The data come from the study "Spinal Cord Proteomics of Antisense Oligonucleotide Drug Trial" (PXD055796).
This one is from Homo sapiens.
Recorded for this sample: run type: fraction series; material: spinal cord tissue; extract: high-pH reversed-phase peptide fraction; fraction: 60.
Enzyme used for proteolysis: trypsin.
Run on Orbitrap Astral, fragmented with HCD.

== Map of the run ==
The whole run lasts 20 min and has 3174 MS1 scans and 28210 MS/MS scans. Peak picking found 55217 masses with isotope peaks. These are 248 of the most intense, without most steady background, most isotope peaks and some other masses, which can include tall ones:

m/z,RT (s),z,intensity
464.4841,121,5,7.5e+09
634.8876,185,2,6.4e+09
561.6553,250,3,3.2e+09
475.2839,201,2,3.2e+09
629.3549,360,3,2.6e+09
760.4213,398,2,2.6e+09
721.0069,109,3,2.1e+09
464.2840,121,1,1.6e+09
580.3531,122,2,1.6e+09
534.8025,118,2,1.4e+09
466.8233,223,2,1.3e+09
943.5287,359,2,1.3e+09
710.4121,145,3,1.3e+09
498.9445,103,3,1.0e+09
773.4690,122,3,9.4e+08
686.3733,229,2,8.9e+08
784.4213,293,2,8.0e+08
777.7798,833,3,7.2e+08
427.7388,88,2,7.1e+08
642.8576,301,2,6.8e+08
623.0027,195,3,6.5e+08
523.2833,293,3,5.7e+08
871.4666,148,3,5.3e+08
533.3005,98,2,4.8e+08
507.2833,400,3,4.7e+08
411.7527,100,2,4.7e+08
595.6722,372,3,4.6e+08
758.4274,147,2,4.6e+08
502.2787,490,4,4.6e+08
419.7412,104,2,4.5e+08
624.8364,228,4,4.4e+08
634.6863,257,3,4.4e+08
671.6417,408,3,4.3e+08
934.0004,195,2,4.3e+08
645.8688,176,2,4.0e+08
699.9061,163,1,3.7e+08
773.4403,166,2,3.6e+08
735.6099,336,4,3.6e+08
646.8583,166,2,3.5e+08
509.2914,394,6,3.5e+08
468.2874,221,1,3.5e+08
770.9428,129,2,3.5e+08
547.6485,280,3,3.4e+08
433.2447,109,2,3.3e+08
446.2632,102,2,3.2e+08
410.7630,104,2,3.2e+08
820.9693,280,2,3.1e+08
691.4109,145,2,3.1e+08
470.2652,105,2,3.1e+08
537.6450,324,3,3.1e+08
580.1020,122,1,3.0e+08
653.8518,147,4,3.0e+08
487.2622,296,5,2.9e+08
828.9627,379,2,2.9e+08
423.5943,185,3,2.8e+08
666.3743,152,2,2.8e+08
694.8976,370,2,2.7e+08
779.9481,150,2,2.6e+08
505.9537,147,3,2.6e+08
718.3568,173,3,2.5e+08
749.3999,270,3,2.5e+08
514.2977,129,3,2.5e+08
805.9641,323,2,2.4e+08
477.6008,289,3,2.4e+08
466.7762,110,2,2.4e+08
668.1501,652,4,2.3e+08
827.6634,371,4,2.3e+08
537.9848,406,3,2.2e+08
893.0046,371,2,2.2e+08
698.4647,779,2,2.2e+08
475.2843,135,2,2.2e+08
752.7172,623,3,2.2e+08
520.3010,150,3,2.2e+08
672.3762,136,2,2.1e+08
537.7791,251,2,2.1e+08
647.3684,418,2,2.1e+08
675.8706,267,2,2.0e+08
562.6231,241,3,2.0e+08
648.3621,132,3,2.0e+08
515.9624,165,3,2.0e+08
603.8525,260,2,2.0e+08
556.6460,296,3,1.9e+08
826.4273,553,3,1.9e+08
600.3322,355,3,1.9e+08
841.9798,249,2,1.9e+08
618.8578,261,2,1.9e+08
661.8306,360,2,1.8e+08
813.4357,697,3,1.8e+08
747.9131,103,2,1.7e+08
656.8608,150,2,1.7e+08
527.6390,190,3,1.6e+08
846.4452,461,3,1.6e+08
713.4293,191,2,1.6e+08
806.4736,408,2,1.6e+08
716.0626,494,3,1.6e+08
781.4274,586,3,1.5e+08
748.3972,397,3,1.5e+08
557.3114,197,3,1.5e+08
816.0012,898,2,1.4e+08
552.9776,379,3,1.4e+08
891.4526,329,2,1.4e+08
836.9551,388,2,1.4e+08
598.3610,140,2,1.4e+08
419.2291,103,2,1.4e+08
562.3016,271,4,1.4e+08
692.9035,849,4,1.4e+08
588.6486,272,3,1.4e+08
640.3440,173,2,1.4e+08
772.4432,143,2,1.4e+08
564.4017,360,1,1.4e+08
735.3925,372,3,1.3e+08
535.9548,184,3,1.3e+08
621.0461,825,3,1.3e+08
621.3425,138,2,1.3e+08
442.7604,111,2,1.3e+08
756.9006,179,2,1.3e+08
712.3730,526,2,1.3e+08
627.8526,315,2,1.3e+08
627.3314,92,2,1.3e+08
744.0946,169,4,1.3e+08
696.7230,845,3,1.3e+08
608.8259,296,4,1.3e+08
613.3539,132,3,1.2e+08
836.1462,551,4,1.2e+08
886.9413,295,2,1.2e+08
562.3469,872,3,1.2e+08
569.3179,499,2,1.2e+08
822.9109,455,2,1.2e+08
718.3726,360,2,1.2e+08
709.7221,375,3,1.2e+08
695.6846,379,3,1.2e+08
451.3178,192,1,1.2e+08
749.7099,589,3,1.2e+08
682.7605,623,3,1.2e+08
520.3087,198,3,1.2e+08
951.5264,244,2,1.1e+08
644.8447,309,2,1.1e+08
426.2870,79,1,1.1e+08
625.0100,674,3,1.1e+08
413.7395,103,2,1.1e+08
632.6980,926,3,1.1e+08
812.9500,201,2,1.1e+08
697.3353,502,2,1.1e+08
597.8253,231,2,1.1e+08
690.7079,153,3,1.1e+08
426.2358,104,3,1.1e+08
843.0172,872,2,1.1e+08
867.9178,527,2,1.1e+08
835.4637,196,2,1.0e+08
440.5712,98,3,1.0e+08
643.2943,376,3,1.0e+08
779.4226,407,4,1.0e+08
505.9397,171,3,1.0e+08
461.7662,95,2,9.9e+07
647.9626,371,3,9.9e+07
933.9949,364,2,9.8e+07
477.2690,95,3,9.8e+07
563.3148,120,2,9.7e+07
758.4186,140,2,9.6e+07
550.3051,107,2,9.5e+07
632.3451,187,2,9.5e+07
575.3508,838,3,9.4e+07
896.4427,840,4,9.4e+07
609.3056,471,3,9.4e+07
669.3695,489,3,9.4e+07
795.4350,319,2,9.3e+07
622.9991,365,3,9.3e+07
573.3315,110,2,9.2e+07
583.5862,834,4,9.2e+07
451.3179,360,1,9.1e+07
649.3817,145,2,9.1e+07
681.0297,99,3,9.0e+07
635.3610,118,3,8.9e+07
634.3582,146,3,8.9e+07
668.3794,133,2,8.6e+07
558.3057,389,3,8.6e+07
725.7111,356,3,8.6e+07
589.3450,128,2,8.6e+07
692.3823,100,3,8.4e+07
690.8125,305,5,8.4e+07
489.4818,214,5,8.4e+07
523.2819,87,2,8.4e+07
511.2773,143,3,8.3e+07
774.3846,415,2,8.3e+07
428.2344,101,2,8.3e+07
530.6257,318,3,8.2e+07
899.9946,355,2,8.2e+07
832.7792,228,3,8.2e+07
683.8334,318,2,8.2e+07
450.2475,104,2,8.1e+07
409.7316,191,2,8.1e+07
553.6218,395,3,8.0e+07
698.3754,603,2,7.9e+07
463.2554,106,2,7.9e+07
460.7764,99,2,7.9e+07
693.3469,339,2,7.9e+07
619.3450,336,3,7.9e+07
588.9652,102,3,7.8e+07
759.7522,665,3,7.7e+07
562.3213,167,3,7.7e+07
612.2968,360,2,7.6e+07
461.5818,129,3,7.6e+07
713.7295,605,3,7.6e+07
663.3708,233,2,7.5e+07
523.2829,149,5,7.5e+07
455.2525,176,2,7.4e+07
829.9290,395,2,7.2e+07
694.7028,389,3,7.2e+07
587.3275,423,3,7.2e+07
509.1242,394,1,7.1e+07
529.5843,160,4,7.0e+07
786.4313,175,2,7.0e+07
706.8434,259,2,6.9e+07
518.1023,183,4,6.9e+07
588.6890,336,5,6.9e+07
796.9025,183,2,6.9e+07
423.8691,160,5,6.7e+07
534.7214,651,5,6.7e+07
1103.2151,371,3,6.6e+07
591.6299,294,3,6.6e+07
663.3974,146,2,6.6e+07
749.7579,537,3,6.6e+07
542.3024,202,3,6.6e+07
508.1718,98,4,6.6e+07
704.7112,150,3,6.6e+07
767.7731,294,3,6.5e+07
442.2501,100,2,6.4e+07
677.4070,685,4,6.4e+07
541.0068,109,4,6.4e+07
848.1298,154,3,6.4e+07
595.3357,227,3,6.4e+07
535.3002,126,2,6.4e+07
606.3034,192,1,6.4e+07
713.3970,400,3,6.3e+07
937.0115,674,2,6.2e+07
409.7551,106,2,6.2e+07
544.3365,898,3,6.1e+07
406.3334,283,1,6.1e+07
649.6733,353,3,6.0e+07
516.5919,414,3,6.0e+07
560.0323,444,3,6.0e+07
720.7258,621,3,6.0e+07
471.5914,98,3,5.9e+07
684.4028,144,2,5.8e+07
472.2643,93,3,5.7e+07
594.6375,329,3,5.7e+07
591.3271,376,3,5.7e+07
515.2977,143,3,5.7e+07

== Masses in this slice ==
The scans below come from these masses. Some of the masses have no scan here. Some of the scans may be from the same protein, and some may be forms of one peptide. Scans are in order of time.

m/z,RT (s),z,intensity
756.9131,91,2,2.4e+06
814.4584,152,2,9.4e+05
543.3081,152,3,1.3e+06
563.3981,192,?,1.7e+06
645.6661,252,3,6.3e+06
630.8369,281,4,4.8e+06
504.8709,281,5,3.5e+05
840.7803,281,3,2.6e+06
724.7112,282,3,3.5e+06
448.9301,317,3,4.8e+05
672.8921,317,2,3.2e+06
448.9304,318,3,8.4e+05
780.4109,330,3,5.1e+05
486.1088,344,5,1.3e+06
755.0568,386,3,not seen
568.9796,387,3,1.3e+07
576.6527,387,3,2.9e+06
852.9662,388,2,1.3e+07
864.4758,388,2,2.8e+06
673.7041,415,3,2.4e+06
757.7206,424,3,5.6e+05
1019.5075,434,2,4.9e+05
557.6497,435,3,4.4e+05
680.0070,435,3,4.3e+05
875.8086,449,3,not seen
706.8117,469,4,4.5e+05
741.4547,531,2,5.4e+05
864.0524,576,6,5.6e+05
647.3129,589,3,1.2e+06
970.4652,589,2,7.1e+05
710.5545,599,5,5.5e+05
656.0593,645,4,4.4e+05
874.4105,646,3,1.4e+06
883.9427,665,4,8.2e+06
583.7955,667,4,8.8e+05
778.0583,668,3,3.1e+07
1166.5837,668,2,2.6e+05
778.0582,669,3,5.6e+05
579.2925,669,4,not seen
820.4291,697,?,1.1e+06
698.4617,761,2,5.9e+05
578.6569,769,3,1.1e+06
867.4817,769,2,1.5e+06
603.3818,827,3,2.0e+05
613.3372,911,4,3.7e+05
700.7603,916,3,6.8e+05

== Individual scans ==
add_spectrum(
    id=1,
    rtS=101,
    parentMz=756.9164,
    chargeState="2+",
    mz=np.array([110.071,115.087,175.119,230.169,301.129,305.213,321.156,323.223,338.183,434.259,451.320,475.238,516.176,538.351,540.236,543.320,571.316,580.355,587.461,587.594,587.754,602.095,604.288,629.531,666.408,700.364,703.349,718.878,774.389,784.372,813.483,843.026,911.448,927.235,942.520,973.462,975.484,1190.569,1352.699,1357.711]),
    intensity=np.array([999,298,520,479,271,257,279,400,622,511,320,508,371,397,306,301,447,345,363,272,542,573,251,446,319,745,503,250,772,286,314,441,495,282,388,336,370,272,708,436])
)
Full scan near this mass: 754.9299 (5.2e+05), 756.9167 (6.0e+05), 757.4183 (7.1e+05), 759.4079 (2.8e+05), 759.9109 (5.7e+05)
Assignments: 451.320 y1 +K[TMTpro], 538.351 y2 +S, 666.408 y3 +Q, 813.483 y4 +F, 942.520 y5 +E, 434.259 b1 +[TMTpro]-E, 571.316 b2 +H, 700.364 b3 +E, 975.484 b5 +FQ, 543.320 a2, 110.071 Imm-H, 305.213 intact tag
Candidates:
- [TMTpro]-EHEFQSK[TMTpro], probability 99%
Source protein: V-type proton ATPase subunit G 2 (ATP6V1G2, O95670)

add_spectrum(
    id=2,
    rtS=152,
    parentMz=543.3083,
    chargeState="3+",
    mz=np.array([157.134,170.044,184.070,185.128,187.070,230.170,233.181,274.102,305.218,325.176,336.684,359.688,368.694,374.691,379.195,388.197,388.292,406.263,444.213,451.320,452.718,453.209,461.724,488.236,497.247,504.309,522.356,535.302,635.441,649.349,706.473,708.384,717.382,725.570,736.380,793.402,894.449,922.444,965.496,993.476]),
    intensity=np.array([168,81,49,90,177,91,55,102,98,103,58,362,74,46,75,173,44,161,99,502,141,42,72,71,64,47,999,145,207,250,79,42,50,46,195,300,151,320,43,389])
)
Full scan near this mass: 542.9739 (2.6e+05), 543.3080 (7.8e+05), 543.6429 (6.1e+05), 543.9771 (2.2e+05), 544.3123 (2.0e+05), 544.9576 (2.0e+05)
Assignments: 451.320 y1 +K[TMTpro], 522.356 y2 +A, 635.441 y3 +L, 706.473 y4 +A, 406.263 b1 +[TMTpro]-T, 535.302 b2 +E, 649.349 b3 +N, 736.380 b4 +S, 793.402 b5 +G, 922.444 b6 +E, 993.476 b7 +A, 708.384 a4, 894.449 a6, 157.134 int AL-CO, 185.128 int AL, 187.070 int GE, 274.102 int SGE
Candidates:
- [TMTpro]-TENSGEALAK[TMTpro], probability 99%
Source protein: Thymocyte nuclear protein 1 (THYN1, Q9P016)

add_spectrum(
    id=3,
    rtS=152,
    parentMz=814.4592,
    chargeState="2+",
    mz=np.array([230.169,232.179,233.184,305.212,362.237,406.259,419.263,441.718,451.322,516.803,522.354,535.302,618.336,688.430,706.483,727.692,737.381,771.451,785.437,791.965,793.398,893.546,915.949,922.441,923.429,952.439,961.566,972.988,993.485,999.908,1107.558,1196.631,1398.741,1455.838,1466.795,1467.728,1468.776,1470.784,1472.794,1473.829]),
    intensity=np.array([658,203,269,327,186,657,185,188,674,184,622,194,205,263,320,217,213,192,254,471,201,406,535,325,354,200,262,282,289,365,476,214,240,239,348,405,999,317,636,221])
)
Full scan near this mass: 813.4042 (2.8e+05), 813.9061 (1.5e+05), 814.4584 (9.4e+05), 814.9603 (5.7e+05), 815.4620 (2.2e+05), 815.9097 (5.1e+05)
Same neutral mass as scan 2, in a different charge state and at about the same time. Recurring here: scan 2's b1, b2, b5, b6, b7, y1, y2 and y4.
Assignments: 451.322 y1 +K[TMTpro], 522.354 y2 +A, 706.483 y4 +AL, 406.259 b1 +[TMTpro]-T, 535.302 b2 +E, 793.398 b5 +NSG, 922.441 b6 +E, 993.485 b7 +A, 961.566 y7-H2O, 305.212 intact tag
Candidates:
- [TMTpro]-TENSGEALAK[TMTpro], probability 99%
Source protein: Thymocyte nuclear protein 1 (THYN1, Q9P016)

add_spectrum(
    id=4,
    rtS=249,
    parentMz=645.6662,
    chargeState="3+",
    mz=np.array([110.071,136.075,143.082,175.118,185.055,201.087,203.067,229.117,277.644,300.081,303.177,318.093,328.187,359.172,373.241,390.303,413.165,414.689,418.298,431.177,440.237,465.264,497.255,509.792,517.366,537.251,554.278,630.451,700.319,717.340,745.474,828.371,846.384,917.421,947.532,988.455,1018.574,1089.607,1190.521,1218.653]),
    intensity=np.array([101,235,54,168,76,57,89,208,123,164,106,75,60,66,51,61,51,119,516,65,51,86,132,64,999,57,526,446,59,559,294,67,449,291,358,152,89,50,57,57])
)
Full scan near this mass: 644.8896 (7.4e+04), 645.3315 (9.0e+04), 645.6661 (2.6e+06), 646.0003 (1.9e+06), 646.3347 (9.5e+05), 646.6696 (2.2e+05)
Assignments: 175.118 y1 +R, 303.177 y2 +Q, 440.237 y3 +H, 497.255 y4 +G, 554.278 y5 +G, 277.644 y5++, 717.340 y6 +Y, 359.172 y6++, 846.384 y7 +E, 917.421 y8 +A, 988.455 y9 +A, 1190.521 y11 +SD, 418.298 b1 +[TMTpro]-I, 517.366 b2 +V, 630.451 b3 +L, 745.474 b4 +D, 947.532 b6 +SD, 1018.574 b7 +A, 1089.607 b8 +A, 1218.653 b9 +E, 537.251 y5-NH3, 700.319 y6-NH3, 828.371 y7-H2O, 414.689 y7-H2O++, 390.303 a1, 143.082 int AA, 185.055 int DS-H2O, 201.087 int AE, 203.067 int DS, 229.117 int LD, 300.081 int DSD-H2O, 318.093 int DSD, 328.187 int VLD, 431.177 int LDSD, 110.071 Imm-H, 136.075 Imm-Y
Candidates:
- [TMTpro]-IVLDSDAAEYGGHQR, probability 99%
Source protein: 1,4-alpha-glucan-branching enzyme (GBE1, Q04446)

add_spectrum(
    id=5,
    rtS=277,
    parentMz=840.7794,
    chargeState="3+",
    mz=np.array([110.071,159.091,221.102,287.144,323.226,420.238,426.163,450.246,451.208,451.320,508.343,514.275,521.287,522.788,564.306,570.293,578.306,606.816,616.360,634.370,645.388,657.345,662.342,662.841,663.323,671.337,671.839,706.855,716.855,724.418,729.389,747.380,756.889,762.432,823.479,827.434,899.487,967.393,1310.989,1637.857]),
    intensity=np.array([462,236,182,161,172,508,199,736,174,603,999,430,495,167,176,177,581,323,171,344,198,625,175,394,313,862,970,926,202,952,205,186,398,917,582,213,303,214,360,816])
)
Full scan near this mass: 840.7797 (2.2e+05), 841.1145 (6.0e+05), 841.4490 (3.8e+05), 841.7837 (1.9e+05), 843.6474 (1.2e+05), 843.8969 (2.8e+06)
Assignments: 451.320 y1 +K[TMTpro], 508.343 y2 +G, 724.418 y4 +SE, 823.479 y5 +V, 420.238 b1 +[TMTpro]-D, 521.287 b2 +T, 634.370 b3 +I, 762.432 b4 +Q, 899.487 b5 +H, 450.246 b5++, 514.275 b6++ +Q, 578.306 b7++ +Q, 606.816 b8++ +G, 671.337 b9++ +E, 706.855 b10++ +A, 616.360 b3-H2O, 747.380 b11-H2O++, 110.071 Imm-H, 159.091 Imm-W, 671.839 b9++ 13C
Candidates:
- [TMTpro]-DTIQHQQGEAVWVSEGK[TMTpro], probability 99%
Source protein: Tight junction protein 2 (TJP2, Q9UDY2)

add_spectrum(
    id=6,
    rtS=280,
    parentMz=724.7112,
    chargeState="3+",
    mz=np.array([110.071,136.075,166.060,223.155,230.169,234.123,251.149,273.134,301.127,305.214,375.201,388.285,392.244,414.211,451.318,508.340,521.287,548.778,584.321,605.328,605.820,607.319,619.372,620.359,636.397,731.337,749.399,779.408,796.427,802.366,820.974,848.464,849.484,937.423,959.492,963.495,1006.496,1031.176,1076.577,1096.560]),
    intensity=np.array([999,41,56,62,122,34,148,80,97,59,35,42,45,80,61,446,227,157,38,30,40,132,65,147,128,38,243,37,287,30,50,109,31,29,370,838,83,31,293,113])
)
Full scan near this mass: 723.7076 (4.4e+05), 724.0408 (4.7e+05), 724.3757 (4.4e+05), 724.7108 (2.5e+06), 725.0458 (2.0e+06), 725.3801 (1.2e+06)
Assignments: 451.318 y1 +K[TMTpro], 508.340 y2 +G, 636.397 y3 +Q, 796.427 y4 +C[Carbamidomethyl], 959.492 y5 +Y, 1096.560 y6 +H, 548.778 y6++, 605.328 y7++ +I, 392.244 b1 +[TMTpro]-S, 521.287 b2 +E, 620.359 b3 +V, 749.399 b4 +E, 848.464 b5 +V, 963.495 b6 +D, 1076.577 b7 +I, 607.319 b8++ +H, 619.372 y3-NH3, 779.408 y4-NH3, 223.155 int IH-CO, 251.149 int IH, 273.134 int HY-CO, 301.127 int HY, 414.211 int IHY, 110.071 Imm-H, 136.075 Imm-Y, 305.214 intact tag
Candidates:
- [TMTpro]-SEVEVDIHYC[Carbamidomethyl]QGK[TMTpro], probability 99%
Source protein: von Willebrand factor (VWF, P04275)

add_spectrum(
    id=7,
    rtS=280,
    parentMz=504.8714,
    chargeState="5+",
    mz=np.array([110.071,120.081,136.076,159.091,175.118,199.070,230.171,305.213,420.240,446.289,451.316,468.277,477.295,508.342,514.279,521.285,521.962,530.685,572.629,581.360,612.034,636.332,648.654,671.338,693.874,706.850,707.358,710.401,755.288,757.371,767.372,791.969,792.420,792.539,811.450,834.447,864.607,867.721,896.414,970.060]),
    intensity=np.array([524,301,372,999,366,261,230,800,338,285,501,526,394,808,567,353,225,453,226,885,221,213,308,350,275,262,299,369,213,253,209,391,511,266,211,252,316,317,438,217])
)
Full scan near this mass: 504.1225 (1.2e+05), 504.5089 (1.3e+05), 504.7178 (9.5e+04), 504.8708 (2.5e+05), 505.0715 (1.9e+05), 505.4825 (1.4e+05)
Same neutral mass as scan 5, at another charge and at about the same time. The peaks in common include that scan's b1, b2, b6++, b9++, b10++, y1 and y2.
Assignments: 451.316 y1 +K[TMTpro], 508.342 y2 +G, 420.240 b1 +[TMTpro]-D, 521.285 b2 +T, 514.279 b6++, 671.338 b9++ +QGE, 706.850 b10++ +A, 110.071 Imm-H, 159.091 Imm-W, 305.213 intact tag, 707.358 b10++ 13C
Candidates:
- [TMTpro]-DTIQHQQGEAVWVSEGK[TMTpro], probability 90%
Source protein: Tight junction protein 2 (TJP2, Q9UDY2)

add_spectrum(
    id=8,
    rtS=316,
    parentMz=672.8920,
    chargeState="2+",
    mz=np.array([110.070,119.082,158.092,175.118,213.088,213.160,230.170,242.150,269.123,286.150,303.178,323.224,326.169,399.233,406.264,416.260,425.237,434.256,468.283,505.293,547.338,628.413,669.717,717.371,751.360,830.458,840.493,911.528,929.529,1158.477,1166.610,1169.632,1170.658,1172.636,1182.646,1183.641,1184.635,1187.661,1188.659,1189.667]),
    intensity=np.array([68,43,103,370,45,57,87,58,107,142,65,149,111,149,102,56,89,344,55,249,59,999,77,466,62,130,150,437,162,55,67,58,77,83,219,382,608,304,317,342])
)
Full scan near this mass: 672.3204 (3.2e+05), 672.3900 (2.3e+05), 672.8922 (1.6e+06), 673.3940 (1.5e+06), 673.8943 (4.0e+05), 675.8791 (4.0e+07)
Assignments: 175.118 y1 +R, 303.178 y2 +Q, 416.260 y3 +L, 628.413 y5 +LV, 840.493 y7 +PD, 911.528 y8 +A, 434.256 b1 +[TMTpro]-E, 505.293 b2 +A, 717.371 b4 +PD, 830.458 b5 +L, 929.529 b6 +V, 1170.658 b8 +LQ, 158.092 y1-NH3, 286.150 y2-NH3, 399.233 y3-NH3, 406.264 a1, 213.088 int PD, 213.160 int LV, 242.150 int LQ, 326.169 int PDL, 425.237 int PDLV
Candidates:
- [TMTpro]-EAPDLVLQR, probability 99%
Source protein: von Willebrand factor (VWF, P04275)

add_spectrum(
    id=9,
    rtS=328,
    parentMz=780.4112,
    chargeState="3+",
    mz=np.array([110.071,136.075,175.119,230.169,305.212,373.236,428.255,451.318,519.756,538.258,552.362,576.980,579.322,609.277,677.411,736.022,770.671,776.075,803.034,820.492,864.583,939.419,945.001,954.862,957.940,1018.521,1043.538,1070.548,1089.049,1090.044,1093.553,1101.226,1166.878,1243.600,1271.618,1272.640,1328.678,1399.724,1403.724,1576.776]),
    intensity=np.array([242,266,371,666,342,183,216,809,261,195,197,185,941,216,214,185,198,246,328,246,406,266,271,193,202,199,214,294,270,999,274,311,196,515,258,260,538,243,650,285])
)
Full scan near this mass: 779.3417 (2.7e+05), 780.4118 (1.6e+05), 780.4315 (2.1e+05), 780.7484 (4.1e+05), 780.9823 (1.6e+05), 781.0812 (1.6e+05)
Assignments: 451.318 y1 +K[TMTpro], 552.362 y2 +T, 820.492 y5 +GPN, 1243.600 b11, 1576.776 b14 +IYG, 373.236 y4-H2O++, 136.075 Imm-Y
Candidates:
- TFLRPSPEDEAIYGPNTK[TMTpro], probability 65%
- other, probability 35%
Source protein: Tight junction protein 2 (TJP2, Q9UDY2), if the peptide is right

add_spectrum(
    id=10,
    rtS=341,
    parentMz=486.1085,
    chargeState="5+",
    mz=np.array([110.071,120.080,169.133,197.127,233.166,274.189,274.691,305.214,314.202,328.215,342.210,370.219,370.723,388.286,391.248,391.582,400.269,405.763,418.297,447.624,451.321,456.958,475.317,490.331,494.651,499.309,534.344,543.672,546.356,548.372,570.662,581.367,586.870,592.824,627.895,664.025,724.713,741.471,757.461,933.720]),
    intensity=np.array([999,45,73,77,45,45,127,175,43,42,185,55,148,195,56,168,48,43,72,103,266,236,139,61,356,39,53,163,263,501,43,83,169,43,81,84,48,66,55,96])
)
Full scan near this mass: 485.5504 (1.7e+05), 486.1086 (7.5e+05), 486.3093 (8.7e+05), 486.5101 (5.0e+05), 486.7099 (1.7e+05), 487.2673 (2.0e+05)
Assignments: 451.321 y1 +K[TMTpro], 548.372 y2 +P, 274.691 y2++, 627.895 y8++, 418.297 b1 +[TMTpro]-I, 475.317 b2 +G, 546.356 b3 +A, 342.210 b4++ +H, 370.723 b5++ +G, 586.870 b6++ +K[TMTpro], 391.582 b6+++, 456.958 b8+++ +PV, 741.471 b9++ +I, 494.651 b9+++, 543.672 b10+++ +F, 581.367 b11+++ +L, 391.248 y4-NH3++, 169.133 int PV-CO, 197.127 int PV, 490.331 int GK[TMTpro], 110.071 Imm-H, 120.080 Imm-F, 305.214 intact tag
Candidates:
- [TMTpro]-IGAHGK[TMTpro]PVIFLHPK[TMTpro], probability 99%
Source protein: Methylmalonyl-CoA epimerase, mitochondrial (MCEE, Q96PE7)

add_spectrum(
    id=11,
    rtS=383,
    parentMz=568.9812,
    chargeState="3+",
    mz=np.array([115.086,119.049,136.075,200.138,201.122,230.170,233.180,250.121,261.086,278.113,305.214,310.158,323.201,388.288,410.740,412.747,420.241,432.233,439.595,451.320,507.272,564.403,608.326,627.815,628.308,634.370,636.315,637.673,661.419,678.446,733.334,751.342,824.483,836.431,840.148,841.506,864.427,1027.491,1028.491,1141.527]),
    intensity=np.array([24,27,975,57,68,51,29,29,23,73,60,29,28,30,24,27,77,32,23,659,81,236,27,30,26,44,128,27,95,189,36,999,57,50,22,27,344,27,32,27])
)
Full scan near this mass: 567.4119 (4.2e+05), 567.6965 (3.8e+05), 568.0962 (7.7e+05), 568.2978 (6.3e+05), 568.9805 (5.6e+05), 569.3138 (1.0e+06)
Assignments: 451.320 y1 +K[TMTpro], 564.403 y2 +L, 678.446 y3 +N, 841.506 y4 +Y, 420.241 b1 +[TMTpro]-D, 507.272 b2 +S, 636.315 b3 +E, 751.342 b4 +D, 864.427 b5 +I, 1027.491 b6 +Y, 1141.527 b7 +N, 661.419 y3-NH3, 824.483 y4-NH3, 412.747 y4-NH3++, 733.334 b4-H2O, 608.326 a3, 836.431 a5, 278.113 int YN, 136.075 Imm-Y, 305.214 intact tag, 1028.491 b6 13C
Candidates:
- [TMTpro]-DSEDIYNLK[TMTpro], probability 99%
Source protein: Carboxymethylenebutenolidase homolog (CMBL, Q96DG6)

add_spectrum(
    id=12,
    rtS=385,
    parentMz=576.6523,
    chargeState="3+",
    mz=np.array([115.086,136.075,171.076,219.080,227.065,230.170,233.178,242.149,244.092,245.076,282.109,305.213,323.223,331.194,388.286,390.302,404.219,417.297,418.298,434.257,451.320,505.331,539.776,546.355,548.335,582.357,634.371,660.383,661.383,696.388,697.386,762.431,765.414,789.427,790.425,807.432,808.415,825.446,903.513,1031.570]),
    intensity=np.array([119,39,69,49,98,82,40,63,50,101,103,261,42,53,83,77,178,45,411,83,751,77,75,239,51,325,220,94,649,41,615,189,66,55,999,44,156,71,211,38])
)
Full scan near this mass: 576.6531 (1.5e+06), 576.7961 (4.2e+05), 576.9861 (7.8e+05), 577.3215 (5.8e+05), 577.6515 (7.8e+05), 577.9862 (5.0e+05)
Assignments: 697.386 y6, 825.446 y7 +Q, 434.257 b1 +[TMTpro]-E, 661.383 b3 +NL, 790.425 b4 +E, 903.513 b5 +L, 1031.570 b6 +Q, 807.432 y7-H2O, 808.415 y7-NH3, 404.219 y7-H2O++, 762.431 a4, 242.149 int LQ, 305.213 intact tag
Candidates:
- [TMTpro]-ENLELQARGTHR, probability 90%
Source protein: Zinc finger protein 750 (ZNF750, Q32MQ0)

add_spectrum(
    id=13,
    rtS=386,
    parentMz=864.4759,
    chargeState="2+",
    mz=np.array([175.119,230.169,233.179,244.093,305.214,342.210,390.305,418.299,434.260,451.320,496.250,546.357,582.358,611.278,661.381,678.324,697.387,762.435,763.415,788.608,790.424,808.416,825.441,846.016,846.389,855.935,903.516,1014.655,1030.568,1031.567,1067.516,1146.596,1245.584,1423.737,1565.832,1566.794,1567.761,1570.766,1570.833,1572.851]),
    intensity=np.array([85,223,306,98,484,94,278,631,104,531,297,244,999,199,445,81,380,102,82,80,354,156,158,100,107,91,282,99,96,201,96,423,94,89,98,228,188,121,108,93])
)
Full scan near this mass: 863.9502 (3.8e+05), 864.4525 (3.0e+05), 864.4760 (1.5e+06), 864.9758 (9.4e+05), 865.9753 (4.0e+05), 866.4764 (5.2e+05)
Same neutral mass as scan 12, in a different charge state and at about the same time. Recurring here: that scan's b1, b3, b4, b5, b6, y6 and y7.
Assignments: 175.119 y1 +R, 697.387 y6, 825.441 y7 +Q, 434.260 b1 +[TMTpro]-E, 661.381 b3 +NL, 790.424 b4 +E, 903.516 b5 +L, 1031.567 b6 +Q, 808.416 y7-NH3, 762.435 a4, 305.214 intact tag
Candidates:
- [TMTpro]-ENLELQARGTHR, probability 99%
Source protein: Zinc finger protein 750 (ZNF750, Q32MQ0)

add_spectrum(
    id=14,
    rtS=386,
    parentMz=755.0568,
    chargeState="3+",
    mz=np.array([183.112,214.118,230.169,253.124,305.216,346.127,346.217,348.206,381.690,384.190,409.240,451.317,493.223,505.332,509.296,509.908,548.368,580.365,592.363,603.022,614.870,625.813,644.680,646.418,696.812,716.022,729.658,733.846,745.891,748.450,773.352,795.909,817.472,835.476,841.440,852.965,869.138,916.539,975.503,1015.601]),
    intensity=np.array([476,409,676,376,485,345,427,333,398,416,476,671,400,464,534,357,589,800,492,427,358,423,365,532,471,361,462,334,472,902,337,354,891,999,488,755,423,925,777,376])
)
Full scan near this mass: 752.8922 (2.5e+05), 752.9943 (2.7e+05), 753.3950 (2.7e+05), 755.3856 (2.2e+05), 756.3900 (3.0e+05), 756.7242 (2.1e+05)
Assignments: 451.317 y1 +K[TMTpro], 580.365 y2 +E, 841.440 y4 +TC[Carbamidomethyl], 505.332 b2 +[TMTpro]-LS, 592.363 b3 +S, 748.450 b5 +VG, 835.476 b6 +S, 817.472 b6-H2O, 346.127 int SEE, 305.216 intact tag
Candidates:
- [TMTpro]-LSSVGSISEEETC[Carbamidomethyl]EK[TMTpro], probability 99%
Source protein: Protein Wnt-4 (WNT4, P56705)

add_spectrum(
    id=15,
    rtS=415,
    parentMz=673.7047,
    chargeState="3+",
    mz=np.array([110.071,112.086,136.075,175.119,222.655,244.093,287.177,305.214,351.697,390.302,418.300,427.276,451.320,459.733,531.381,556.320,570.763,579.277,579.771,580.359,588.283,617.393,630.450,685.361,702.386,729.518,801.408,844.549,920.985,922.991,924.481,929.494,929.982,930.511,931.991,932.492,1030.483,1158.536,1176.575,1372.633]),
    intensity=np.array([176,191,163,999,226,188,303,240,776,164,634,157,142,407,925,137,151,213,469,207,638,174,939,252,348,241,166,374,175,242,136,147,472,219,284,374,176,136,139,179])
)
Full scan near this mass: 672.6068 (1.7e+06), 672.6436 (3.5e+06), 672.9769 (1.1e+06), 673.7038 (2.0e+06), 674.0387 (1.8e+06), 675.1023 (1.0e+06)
Assignments: 175.119 y1 +R, 222.655 y3++ +LR, 287.177 y4++ +E, 702.386 y5 +E, 351.697 y5++, 459.733 y7++ +TD, 588.283 y9++ +QE, 801.408 y13++, 418.300 b1 +[TMTpro]-L, 531.381 b2 +L, 630.450 b3 +V, 729.518 b4 +V, 844.549 b5 +D, 922.991 b13++, 427.276 y3-NH3, 556.320 y4-NH3, 685.361 y5-NH3, 1030.483 y8-NH3, 1158.536 y9-NH3, 579.277 y9-H2O++, 579.771 y9-NH3++, 1372.633 y11-NH3, 390.302 a1, 244.093 int DQ, 112.086 Imm-R-NH3, 305.214 intact tag
Candidates:
- [TMTpro]-LLVVDQETDEELRR, probability 99%
Source protein: Na(+)/H(+) exchange regulatory cofactor NHE-RF2 (NHERF2, Q15599)

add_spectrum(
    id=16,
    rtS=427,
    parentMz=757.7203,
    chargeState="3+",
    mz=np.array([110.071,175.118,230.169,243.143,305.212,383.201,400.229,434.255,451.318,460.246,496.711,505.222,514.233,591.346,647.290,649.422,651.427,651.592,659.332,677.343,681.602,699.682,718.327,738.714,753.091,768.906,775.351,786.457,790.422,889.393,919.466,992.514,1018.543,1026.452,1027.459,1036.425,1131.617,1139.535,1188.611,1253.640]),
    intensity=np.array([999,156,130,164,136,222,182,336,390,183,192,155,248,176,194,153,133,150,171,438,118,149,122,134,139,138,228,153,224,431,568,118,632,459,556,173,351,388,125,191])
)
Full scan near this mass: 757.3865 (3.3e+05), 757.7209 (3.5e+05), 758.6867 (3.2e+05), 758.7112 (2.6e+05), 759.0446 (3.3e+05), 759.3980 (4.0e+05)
Assignments: 175.118 y1 +R, 400.229 y4 +PGA, 647.290 y6 +C[Carbamidomethyl]S, 718.327 y7 +A, 775.351 y8 +G, 889.393 y9 +N, 1026.452 y10 +H, 1139.535 y11 +L, 434.255 b1 +[TMTpro]-E, 677.343 b3 +QD, 790.422 b4 +L, 919.466 b5 +E, 1131.617 b7 +VI, 383.201 y4-NH3, 659.332 b3-H2O, 110.071 Imm-H, 305.212 intact tag, 1027.459 y10 13C
Candidates:
- [TMTpro]-EQDLEVILHNGAC[Carbamidomethyl]SPGAR as its M+1 isotope, probability 99%
Source protein: von Willebrand factor (VWF, P04275)

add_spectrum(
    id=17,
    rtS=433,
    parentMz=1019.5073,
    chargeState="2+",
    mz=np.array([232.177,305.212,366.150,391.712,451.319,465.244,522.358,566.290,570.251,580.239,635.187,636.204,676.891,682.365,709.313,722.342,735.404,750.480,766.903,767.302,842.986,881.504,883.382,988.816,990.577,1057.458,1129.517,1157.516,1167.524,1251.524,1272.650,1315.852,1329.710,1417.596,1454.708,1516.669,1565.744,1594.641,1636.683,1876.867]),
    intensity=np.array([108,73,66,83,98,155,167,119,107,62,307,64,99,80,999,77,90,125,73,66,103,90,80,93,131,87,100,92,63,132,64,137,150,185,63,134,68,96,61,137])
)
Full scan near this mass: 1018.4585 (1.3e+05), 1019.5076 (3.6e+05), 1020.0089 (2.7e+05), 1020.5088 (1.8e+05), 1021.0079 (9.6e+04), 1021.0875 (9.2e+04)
Assignments: 451.319 y1 +K[TMTpro], 522.358 y2 +A, 750.480 y4 +EV, 881.504 y5 +M, 1329.710 y9, 465.244 b1 +[TMTpro]-C[Carbamidomethyl], 709.313 b3 +ED, 1157.516 b7, 1417.596 b9 +ME, 1516.669 b10 +V, 566.290 a2, 1129.517 a7, 305.212 intact tag
Candidates:
- [TMTpro]-C[Carbamidomethyl]EDPTSYMEVAK[TMTpro], probability 99%
Source protein: Proton-coupled zinc antiporter SLC30A1 (SLC30A1, Q9Y6M5)

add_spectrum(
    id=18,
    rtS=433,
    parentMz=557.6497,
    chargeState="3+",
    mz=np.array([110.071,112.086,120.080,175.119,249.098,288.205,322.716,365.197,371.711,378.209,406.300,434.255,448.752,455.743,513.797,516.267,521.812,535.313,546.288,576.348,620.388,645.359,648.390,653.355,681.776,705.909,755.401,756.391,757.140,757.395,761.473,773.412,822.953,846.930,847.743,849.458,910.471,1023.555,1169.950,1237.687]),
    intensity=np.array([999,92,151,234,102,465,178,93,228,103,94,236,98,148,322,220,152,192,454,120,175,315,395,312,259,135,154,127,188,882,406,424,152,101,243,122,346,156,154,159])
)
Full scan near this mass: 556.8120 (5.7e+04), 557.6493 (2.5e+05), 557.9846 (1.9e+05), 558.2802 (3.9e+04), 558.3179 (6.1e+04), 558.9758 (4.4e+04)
Assignments: 175.119 y1 +R, 288.205 y2 +L, 546.288 y4 +EE, 645.359 y5 +V, 773.412 y6 +Q, 910.471 y7 +H, 455.743 y7++, 1023.555 y8 +L, 1237.687 y10 +TL, 434.255 b1 +[TMTpro]-E, 535.313 b2 +T, 648.390 b3 +L, 761.473 b4 +L, 513.797 b6++ +HQ, 755.401 y6-H2O, 756.391 y6-NH3, 378.209 y6-H2O++, 620.388 a3, 110.071 Imm-H, 112.086 Imm-R-NH3
Candidates:
- [TMTpro]-ETLLHQVEELR, probability 99%
Source protein: Centrosomal protein of 128 kDa (CEP128, Q6ZU80)

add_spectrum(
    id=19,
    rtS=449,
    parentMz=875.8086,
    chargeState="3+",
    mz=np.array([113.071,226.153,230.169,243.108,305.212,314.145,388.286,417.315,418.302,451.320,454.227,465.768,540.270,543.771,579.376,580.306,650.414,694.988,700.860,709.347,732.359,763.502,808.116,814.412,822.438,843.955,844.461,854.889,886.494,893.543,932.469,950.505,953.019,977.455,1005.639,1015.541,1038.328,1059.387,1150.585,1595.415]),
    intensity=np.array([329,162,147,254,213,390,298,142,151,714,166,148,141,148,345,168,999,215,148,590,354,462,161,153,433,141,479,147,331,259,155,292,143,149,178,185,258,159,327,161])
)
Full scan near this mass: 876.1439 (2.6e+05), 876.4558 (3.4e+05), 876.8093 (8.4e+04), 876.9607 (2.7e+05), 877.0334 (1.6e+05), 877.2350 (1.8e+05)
Assignments: 451.320 y1 +K[TMTpro], 579.376 y2 +Q, 650.414 y3 +A, 763.502 y4 +I, 1005.639 y6 +IE, 580.306 b2 +[TMTpro]-M[Oxidation]Q, 709.347 b3 +E, 822.438 b4 +L, 950.505 b5 +Q, 1150.585 b7 +EA, 886.494 b5-CH4SO, 932.469 b5-H2O, 1015.541 b6-CH4SO
Candidates:
- [TMTpro]-M[Oxidation]QELQEAQN[Deamidated]ARIEIAQK[TMTpro], probability 55%
- [TMTpro]-M[Oxidation]QELQEAQ[Deamidated]NARIEIAQK[TMTpro], probability 30%
- other, probability 15%
Source protein: Tight junction protein 2 (TJP2, Q9UDY2)

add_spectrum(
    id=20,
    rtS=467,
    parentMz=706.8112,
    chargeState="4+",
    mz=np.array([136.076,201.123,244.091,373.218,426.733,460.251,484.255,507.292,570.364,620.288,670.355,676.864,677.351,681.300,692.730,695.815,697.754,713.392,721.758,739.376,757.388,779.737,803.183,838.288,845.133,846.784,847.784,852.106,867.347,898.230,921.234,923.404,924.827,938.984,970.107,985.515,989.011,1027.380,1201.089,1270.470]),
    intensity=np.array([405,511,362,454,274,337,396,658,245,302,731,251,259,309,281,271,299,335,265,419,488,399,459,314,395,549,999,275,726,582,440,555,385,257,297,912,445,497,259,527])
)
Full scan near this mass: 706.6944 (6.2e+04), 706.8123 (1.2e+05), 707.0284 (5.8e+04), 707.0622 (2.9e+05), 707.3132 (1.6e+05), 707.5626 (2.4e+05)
Assignments: 373.218 y3 +PTR, 460.251 y4 +S, 620.288 y5 +C[Carbamidomethyl], 867.347 y7 +SC[Carbamidomethyl], 1027.380 y8 +C[Carbamidomethyl], 1270.470 y10 +DQ, 507.292 b2 +[TMTpro]-AM, 670.355 b3 +Y, 757.388 b4 +S, 985.515 b6 +ID, 739.376 b4-H2O, 136.076 Imm-Y
Candidates:
- [TMTpro]-AMYSIDINDVQDQC[Carbamidomethyl]SC[Carbamidomethyl]C[Carbamidomethyl]SPTR, probability 99%
Source protein: von Willebrand factor (VWF, P04275)

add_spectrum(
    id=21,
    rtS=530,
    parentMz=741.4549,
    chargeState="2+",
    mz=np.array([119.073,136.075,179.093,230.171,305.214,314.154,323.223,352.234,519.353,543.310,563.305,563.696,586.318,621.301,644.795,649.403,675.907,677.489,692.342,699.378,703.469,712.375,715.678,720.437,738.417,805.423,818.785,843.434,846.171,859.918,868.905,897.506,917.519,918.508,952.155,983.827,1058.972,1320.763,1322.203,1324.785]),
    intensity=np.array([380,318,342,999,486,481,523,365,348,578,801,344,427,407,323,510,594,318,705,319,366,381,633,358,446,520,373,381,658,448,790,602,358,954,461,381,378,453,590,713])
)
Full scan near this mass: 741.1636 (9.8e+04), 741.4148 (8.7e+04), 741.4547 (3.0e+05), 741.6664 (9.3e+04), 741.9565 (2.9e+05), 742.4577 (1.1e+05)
Assignments: 677.489 y3 +LLK[TMTpro], 563.305 b2 +[TMTpro]-EE, 692.342 b3 +E, 805.423 b4 +L, 918.508 b5 +L, 305.214 intact tag
Candidates:
- [TMTpro]-EEELLLK[TMTpro], probability 50%
- [TMTpro]-EELELLK[TMTpro], probability 35%
- other, probability 15%
Source protein: MAP7 domain-containing protein 2 (MAP7D2, Q96T17), if the peptide is right

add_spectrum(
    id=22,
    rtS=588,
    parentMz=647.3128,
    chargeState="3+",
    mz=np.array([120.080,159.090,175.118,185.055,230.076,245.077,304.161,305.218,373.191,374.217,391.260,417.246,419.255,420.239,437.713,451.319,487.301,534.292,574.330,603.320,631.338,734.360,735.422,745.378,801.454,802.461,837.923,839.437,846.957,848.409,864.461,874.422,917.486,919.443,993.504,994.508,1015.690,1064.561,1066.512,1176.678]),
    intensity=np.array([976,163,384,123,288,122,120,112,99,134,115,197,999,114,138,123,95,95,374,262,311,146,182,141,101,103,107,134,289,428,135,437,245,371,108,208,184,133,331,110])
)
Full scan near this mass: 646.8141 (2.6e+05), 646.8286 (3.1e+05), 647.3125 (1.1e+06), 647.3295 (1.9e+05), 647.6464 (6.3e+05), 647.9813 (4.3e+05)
Assignments: 175.118 y1 +R, 304.161 y2 +E, 417.246 y3 +I, 603.320 y4 +W, 734.360 y5 +M, 848.409 y6 +N, 919.443 y7 +A, 1066.512 y8 +F, 419.255 b1 +[TMTpro]-N, 631.338 b3 +PD, 745.378 b4 +N, 874.422 b5 +E, 391.260 a1, 230.076 int DN, 120.080 Imm-F, 159.090 Imm-W
Candidates:
- [TMTpro]-NPDNEFANMWIER, probability 99%
Source protein: Dedicator of cytokinesis protein 1 (DOCK1, Q14185)

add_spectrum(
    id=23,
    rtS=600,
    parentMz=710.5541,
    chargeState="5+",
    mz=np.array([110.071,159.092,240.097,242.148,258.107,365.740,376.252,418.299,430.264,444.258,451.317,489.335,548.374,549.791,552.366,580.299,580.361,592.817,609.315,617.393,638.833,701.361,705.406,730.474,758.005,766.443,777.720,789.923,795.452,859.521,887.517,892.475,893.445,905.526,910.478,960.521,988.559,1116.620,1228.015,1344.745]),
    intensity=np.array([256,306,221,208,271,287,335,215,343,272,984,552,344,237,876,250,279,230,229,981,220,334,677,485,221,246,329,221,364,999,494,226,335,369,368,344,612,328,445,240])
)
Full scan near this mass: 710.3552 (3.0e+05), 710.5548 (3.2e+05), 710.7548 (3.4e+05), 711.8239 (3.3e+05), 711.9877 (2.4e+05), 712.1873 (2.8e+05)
Assignments: 451.317 y1 +K[TMTpro], 580.361 y2 +E, 766.443 y3 +W, 609.315 y7++, 376.252 b1 +[TMTpro]-A, 489.335 b2 +I, 705.406 b4 +TD, 905.526 b6 +LS, 887.517 b6-H2O, 110.071 Imm-H, 159.092 Imm-W
Candidates:
- [TMTpro]-AITDLSLQ[Deamidated]ETSADEM[Oxidation]TFREGHQWEK[TMTpro] as its M+1 isotope, probability 60%
- [TMTpro]-AITDLSLQETSADEM[Oxidation]TFREGHQ[Deamidated]WEK[TMTpro] as its M+1 isotope, probability 25%
- [TMTpro]-AITDLSLQETSADEM[Oxidation]TFREGHQWEK[TMTpro] as its M+2 isotope, probability 5%
Source protein: Ermin (ERMN, Q8TAM6)

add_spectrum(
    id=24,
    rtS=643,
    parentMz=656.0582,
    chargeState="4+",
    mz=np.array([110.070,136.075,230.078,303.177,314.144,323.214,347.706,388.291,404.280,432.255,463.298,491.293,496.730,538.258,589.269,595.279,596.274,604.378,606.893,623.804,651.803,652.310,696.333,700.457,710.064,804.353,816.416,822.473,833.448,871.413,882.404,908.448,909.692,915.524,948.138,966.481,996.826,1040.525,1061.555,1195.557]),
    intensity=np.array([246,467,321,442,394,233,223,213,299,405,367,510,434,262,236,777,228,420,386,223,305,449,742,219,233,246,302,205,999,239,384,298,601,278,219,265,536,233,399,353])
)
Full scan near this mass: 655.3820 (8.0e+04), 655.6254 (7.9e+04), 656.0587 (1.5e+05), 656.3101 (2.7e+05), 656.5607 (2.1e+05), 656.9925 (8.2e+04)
Assignments: 303.177 y2 +QR, 595.279 y4 +YE, 696.333 y5 +T, 882.404 y6 +W, 1195.557 y9 +GQQ, 491.293 b1 +[TMTpro]-W, 604.378 b2 +I, 833.448 b4 +ND, 1061.555 b6 +VE, 496.730 y7-H2O++, 589.269 y9-H2O++, 816.416 b4-NH3, 463.298 a1, 651.803 precursor-NH3++++, 230.078 int ND, 314.144 int GQQ, 136.075 Imm-Y
Candidates:
- [TMTpro]-WINDVEDSYGQQWTYEQR, probability 99%
Source protein: Sodium/potassium-transporting ATPase subunit alpha-1 (ATP1A1, P05023)

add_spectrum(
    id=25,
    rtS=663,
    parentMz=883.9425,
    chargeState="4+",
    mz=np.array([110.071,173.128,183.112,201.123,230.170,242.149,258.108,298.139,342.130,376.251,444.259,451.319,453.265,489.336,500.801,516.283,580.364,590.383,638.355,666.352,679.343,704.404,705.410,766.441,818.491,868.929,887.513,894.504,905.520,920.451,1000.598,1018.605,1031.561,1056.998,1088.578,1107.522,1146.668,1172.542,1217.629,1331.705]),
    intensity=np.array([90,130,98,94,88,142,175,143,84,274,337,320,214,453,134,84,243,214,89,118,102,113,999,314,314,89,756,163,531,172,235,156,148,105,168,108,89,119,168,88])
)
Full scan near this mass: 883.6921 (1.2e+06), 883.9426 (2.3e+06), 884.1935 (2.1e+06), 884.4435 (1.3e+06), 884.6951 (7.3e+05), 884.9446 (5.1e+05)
Assignments: 451.319 y1 +K[TMTpro], 580.364 y2 +E, 766.441 y3 +W, 894.504 y4 +Q, 1031.561 y5 +H, 516.283 y5++, 1088.578 y6 +G, 1217.629 y7 +E, 376.251 b1 +[TMTpro]-A, 489.336 b2 +I, 590.383 b3 +T, 705.410 b4 +D, 818.491 b5 +L, 905.520 b6 +S, 1018.605 b7 +L, 1146.668 b8 +Q, 887.513 b6-H2O, 1000.598 b7-H2O, 173.128 int LS-CO, 183.112 int LS-H2O, 201.123 int LS, 242.149 int LQ, 258.108 int QE, 110.071 Imm-H
Candidates:
- [TMTpro]-AITDLSLQETSADEMTFREGHQWEK[TMTpro] as its M+2 isotope, probability 80%
- [TMTpro]-AITDLSLQ[Deamidated]ETSADEMTFREGHQWEK[TMTpro] as its M+1 isotope, probability 10%
Source protein: Ermin (ERMN, Q8TAM6)

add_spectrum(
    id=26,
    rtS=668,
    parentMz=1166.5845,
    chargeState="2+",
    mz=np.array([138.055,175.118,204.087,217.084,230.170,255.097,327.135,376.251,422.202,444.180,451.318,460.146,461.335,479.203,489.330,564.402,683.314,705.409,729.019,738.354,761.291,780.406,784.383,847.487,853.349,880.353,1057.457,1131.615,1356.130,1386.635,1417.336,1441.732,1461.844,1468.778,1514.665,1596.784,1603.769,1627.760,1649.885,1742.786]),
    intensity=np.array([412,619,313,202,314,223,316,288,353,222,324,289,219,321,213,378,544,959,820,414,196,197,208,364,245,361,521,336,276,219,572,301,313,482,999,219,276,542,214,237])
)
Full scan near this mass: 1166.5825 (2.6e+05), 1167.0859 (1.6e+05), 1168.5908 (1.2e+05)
Assignments: 175.118 y1 +R, 683.314 y5, 1057.457 y9, 1514.665 y13, 1627.760 y14 +L, 1742.786 y15 +D, 376.251 b1 +[TMTpro]-A, 489.330 b2 +I, 705.409 b4 +TD, 461.335 a2
Candidates:
- [TMTpro]-AITDLSLQETSADEMTFR, probability 90%
Source protein: Ermin (ERMN, Q8TAM6)

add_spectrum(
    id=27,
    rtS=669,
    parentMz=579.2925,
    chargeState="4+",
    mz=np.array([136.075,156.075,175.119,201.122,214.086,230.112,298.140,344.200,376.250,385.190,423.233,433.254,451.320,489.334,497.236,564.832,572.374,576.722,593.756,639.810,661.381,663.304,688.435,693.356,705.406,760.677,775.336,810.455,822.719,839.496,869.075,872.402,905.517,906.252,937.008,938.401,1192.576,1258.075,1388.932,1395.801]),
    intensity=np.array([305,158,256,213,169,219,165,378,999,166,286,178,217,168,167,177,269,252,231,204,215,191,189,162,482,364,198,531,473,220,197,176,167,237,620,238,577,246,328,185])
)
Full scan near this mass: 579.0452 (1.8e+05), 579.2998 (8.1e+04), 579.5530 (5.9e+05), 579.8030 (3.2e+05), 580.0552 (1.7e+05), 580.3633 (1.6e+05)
Assignments: 175.119 y1 +R, 423.233 y3 +TF, 938.401 y8, 376.250 b1 +[TMTpro]-A, 489.334 b2 +I, 705.406 b4 +TD, 905.517 b6 +LS, 572.374 b3-H2O
Candidates:
- [TMTpro]-AITDLSLQETS[Dehydrated]ADEMTFR, probability 15%
- [TMTpro]-AITDLSLQETSAD[Dehydrated]EMTFR, probability 10%
- [TMTpro]-AITDLSLQETSADE[Dehydrated]MTFR, probability 10%
- other, probability 65%
Source protein: Ermin (ERMN, Q8TAM6), if the peptide is right

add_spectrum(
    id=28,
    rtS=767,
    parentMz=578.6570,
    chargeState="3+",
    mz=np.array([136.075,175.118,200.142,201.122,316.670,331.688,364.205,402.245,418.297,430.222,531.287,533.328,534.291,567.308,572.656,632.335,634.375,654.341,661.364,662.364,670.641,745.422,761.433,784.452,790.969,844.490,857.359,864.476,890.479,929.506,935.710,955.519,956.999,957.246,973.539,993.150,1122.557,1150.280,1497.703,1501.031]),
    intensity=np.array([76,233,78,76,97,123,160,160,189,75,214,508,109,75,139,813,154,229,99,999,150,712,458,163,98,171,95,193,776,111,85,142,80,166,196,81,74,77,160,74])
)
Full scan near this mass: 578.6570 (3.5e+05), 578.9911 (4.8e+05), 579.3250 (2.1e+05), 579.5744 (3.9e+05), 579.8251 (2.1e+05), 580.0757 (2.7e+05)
Assignments: 175.118 y1 +R, 402.245 y3 +NL, 531.287 y4 +E, 632.335 y5 +T, 316.670 y5++, 745.422 y6 +L, 844.490 y7 +V, 973.539 y8 +E, 418.297 b1 +[TMTpro]-L, 533.328 b2 +D, 662.364 b3 +E, 761.433 b4 +V, 890.479 b5 +E, 364.205 y6-H2O++, 955.519 y8-H2O, 634.375 a3, 572.656 precursor-H2O+++
Candidates:
- [TMTpro]-LDEVEVLTENLR, probability 99%
Source protein: Rabenosyn-5 (RBSN, Q9H1K0)

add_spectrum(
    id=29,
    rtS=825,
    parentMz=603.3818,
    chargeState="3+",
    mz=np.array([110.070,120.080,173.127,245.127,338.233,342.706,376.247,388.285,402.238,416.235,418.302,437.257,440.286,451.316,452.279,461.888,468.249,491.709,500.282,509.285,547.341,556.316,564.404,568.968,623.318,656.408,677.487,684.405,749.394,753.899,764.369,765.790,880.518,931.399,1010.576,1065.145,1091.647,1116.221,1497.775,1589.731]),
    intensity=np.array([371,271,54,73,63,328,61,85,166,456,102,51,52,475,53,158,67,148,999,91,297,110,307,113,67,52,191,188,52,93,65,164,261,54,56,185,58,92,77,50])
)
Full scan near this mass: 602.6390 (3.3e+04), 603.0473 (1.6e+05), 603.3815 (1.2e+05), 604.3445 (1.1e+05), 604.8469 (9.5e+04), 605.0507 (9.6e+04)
Assignments: -
Candidates: no confident match

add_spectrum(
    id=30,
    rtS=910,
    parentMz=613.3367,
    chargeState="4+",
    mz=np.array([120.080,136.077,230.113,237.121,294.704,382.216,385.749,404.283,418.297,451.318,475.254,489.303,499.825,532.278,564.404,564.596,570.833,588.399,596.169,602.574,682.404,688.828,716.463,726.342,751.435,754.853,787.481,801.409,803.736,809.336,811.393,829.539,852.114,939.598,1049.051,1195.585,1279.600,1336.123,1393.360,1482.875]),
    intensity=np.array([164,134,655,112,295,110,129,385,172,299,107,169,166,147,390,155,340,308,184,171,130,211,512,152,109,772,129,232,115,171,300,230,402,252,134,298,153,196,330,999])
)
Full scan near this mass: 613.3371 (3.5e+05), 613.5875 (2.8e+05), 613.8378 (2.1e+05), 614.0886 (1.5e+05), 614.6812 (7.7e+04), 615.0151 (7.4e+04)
Assignments: 230.113 y2 +PN, 726.342 y12++, 754.853 y13++ +G, 811.393 y14++ +L, 404.283 b1 +[TMTpro]-V, 588.399 b3 +LA, 716.463 b4 +Q, 829.539 b5 +L, 382.216 int RPQ
Candidates:
- [TMTpro]-VLAQLLGMVC[Carbamidomethyl]DVRPQVHPN, probability 90%
Source protein: V-type proton ATPase subunit G 2 (ATP6V1G2, O95670)

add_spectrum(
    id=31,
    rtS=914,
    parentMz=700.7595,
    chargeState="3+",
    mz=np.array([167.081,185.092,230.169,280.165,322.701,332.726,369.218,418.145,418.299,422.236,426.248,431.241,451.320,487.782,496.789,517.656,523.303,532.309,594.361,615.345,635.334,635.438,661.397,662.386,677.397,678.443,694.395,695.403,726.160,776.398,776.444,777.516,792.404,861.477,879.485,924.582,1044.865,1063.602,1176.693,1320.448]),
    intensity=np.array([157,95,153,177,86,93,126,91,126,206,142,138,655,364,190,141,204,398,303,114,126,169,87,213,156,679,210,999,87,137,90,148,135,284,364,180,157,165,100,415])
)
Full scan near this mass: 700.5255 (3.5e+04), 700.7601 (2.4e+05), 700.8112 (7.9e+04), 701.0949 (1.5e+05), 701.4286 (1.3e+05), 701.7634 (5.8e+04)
Assignments: 451.320 y1 +K[TMTpro], 678.443 y3 +NL, 777.516 y4 +V, 924.582 y5 +F, 594.361 b3 +[TMTpro]-FAA, 695.403 b4 +T, 879.485 b6 +PS, 1063.602 b8 +LA, 1176.693 b9 +L, 677.397 b4-H2O, 861.477 b6-H2O, 167.081 int PS-H2O, 185.092 int PS
Candidates:
- [TMTpro]-FAATPSLALFVNLK[TMTpro], probability 99%
Source protein: Dedicator of cytokinesis protein 1 (DOCK1, Q14185)

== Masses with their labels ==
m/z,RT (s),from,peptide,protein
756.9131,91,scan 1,[TMTpro]-EHEFQSK[TMTpro],ATP6V1G2
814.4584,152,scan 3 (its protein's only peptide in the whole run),[TMTpro]-TENSGEALAK[TMTpro],THYN1 (rests on one peptide)
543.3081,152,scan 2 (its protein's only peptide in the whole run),[TMTpro]-TENSGEALAK[TMTpro],THYN1 (rests on one peptide)
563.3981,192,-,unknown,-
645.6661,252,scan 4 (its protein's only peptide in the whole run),[TMTpro]-IVLDSDAAEYGGHQR,GBE1 (rests on one peptide)
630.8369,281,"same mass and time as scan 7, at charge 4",[TMTpro]-DTIQHQQGEAVWVSEGK[TMTpro],TJP2
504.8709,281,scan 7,[TMTpro]-DTIQHQQGEAVWVSEGK[TMTpro],TJP2
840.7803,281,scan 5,[TMTpro]-DTIQHQQGEAVWVSEGK[TMTpro],TJP2
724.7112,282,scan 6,[TMTpro]-SEVEVDIHYC[Carbamidomethyl]QGK[TMTpro],VWF
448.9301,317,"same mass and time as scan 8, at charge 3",[TMTpro]-EAPDLVLQR,VWF
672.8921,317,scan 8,[TMTpro]-EAPDLVLQR,VWF
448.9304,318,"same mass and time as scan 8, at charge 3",[TMTpro]-EAPDLVLQR,VWF
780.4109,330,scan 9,TFLRPSPEDEAIYGPNTK[TMTpro] (uncertain),"TJP2, if the peptide is right"
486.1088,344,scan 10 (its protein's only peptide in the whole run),[TMTpro]-IGAHGK[TMTpro]PVIFLHPK[TMTpro],MCEE (rests on one peptide)
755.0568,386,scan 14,[TMTpro]-LSSVGSISEEETC[Carbamidomethyl]EK[TMTpro],WNT4
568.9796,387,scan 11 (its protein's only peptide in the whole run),[TMTpro]-DSEDIYNLK[TMTpro],CMBL (rests on one peptide)
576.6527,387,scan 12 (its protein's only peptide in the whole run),[TMTpro]-ENLELQARGTHR,ZNF750 (rests on one peptide)
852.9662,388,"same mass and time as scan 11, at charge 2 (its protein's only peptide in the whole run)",[TMTpro]-DSEDIYNLK[TMTpro],CMBL (rests on one peptide)
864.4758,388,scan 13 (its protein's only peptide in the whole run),[TMTpro]-ENLELQARGTHR,ZNF750 (rests on one peptide)
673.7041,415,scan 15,[TMTpro]-LLVVDQETDEELRR,NHERF2
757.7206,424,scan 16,[TMTpro]-EQDLEVILHNGAC[Carbamidomethyl]SPGAR as its M+1 isotope,VWF
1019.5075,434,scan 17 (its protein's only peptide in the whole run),[TMTpro]-C[Carbamidomethyl]EDPTSYMEVAK[TMTpro],SLC30A1 (rests on one peptide)
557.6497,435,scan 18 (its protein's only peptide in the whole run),[TMTpro]-ETLLHQVEELR,CEP128 (rests on one peptide)
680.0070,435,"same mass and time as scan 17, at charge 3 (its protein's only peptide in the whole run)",[TMTpro]-C[Carbamidomethyl]EDPTSYMEVAK[TMTpro],SLC30A1 (rests on one peptide)
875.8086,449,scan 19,[TMTpro]-M[Oxidation]QELQEAQN[Deamidated]ARIEIAQK[TMTpro] (uncertain),TJP2
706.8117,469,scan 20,[TMTpro]-AMYSIDINDVQDQC[Carbamidomethyl]SC[Carbamidomethyl]C[Carbamidomethyl]SPTR,VWF
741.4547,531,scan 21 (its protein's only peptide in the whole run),[TMTpro]-EEELLLK[TMTpro] (uncertain),"MAP7D2, if the peptide is right (rests on one peptide)"
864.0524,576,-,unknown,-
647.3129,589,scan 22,[TMTpro]-NPDNEFANMWIER,DOCK1
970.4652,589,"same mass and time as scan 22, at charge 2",[TMTpro]-NPDNEFANMWIER,DOCK1
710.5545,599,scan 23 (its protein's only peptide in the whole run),[TMTpro]-AITDLSLQ[Deamidated]ETSADEM[Oxidation]TFREGHQWEK[TMTpro] as its M+1 isotope (uncertain),ERMN (rests on one peptide)
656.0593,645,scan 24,[TMTpro]-WINDVEDSYGQQWTYEQR,ATP1A1
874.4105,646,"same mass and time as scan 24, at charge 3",[TMTpro]-WINDVEDSYGQQWTYEQR,ATP1A1
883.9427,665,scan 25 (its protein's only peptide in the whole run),[TMTpro]-AITDLSLQETSADEMTFREGHQWEK[TMTpro] as its M+2 isotope (uncertain),ERMN (rests on one peptide)
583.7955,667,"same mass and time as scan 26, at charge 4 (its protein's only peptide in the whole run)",[TMTpro]-AITDLSLQETSADEMTFR,ERMN (rests on one peptide)
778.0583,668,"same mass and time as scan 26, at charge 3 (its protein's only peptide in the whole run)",[TMTpro]-AITDLSLQETSADEMTFR,ERMN (rests on one peptide)
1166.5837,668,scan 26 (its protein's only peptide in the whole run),[TMTpro]-AITDLSLQETSADEMTFR,ERMN (rests on one peptide)
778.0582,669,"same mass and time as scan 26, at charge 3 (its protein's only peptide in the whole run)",[TMTpro]-AITDLSLQETSADEMTFR,ERMN (rests on one peptide)
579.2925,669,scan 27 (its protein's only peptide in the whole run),[TMTpro]-AITDLSLQETS[Dehydrated]ADEMTFR (only a guess),"ERMN, if the peptide is right (rests on one peptide)"
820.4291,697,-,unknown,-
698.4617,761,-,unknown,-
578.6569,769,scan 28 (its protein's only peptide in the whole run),[TMTpro]-LDEVEVLTENLR,RBSN (rests on one peptide)
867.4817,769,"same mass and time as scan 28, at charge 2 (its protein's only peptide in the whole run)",[TMTpro]-LDEVEVLTENLR,RBSN (rests on one peptide)
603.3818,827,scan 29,unknown,-
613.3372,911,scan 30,[TMTpro]-VLAQLLGMVC[Carbamidomethyl]DVRPQVHPN,ATP6V1G2
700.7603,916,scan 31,[TMTpro]-FAATPSLALFVNLK[TMTpro],DOCK1

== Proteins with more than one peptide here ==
- Scans 1 and 30: 2 peptides of V-type proton ATPase subunit G 2 (ATP6V1G2, O95670). These scans cover residues 52-58 and 95-113 of its 118 residues.
- Scans 5, 7 and 19: 2 peptides of Tight junction protein 2 (TJP2, Q9UDY2). These scans cover residues 873-889 and 1097-1113 of its 1190 residues. Scan 9 may belong here too.
- Scans 6, 8, 16 and 20: 4 peptides of von Willebrand factor (VWF, P04275). These scans cover residues 1660-1668, 1981-1998, 2741-2753 and 2758-2778 of its 2813 residues.
- Scans 22 and 31: 2 peptides of Dedicator of cytokinesis protein 1 (DOCK1, Q14185). These scans cover residues 217-230 and 1449-1461 of its 1865 residues.
- Scans 23, 25 and 26: 2 peptides of Ermin (ERMN, Q8TAM6). These scans cover residues 93-117 of its 284 residues. Scan 27 may belong here too.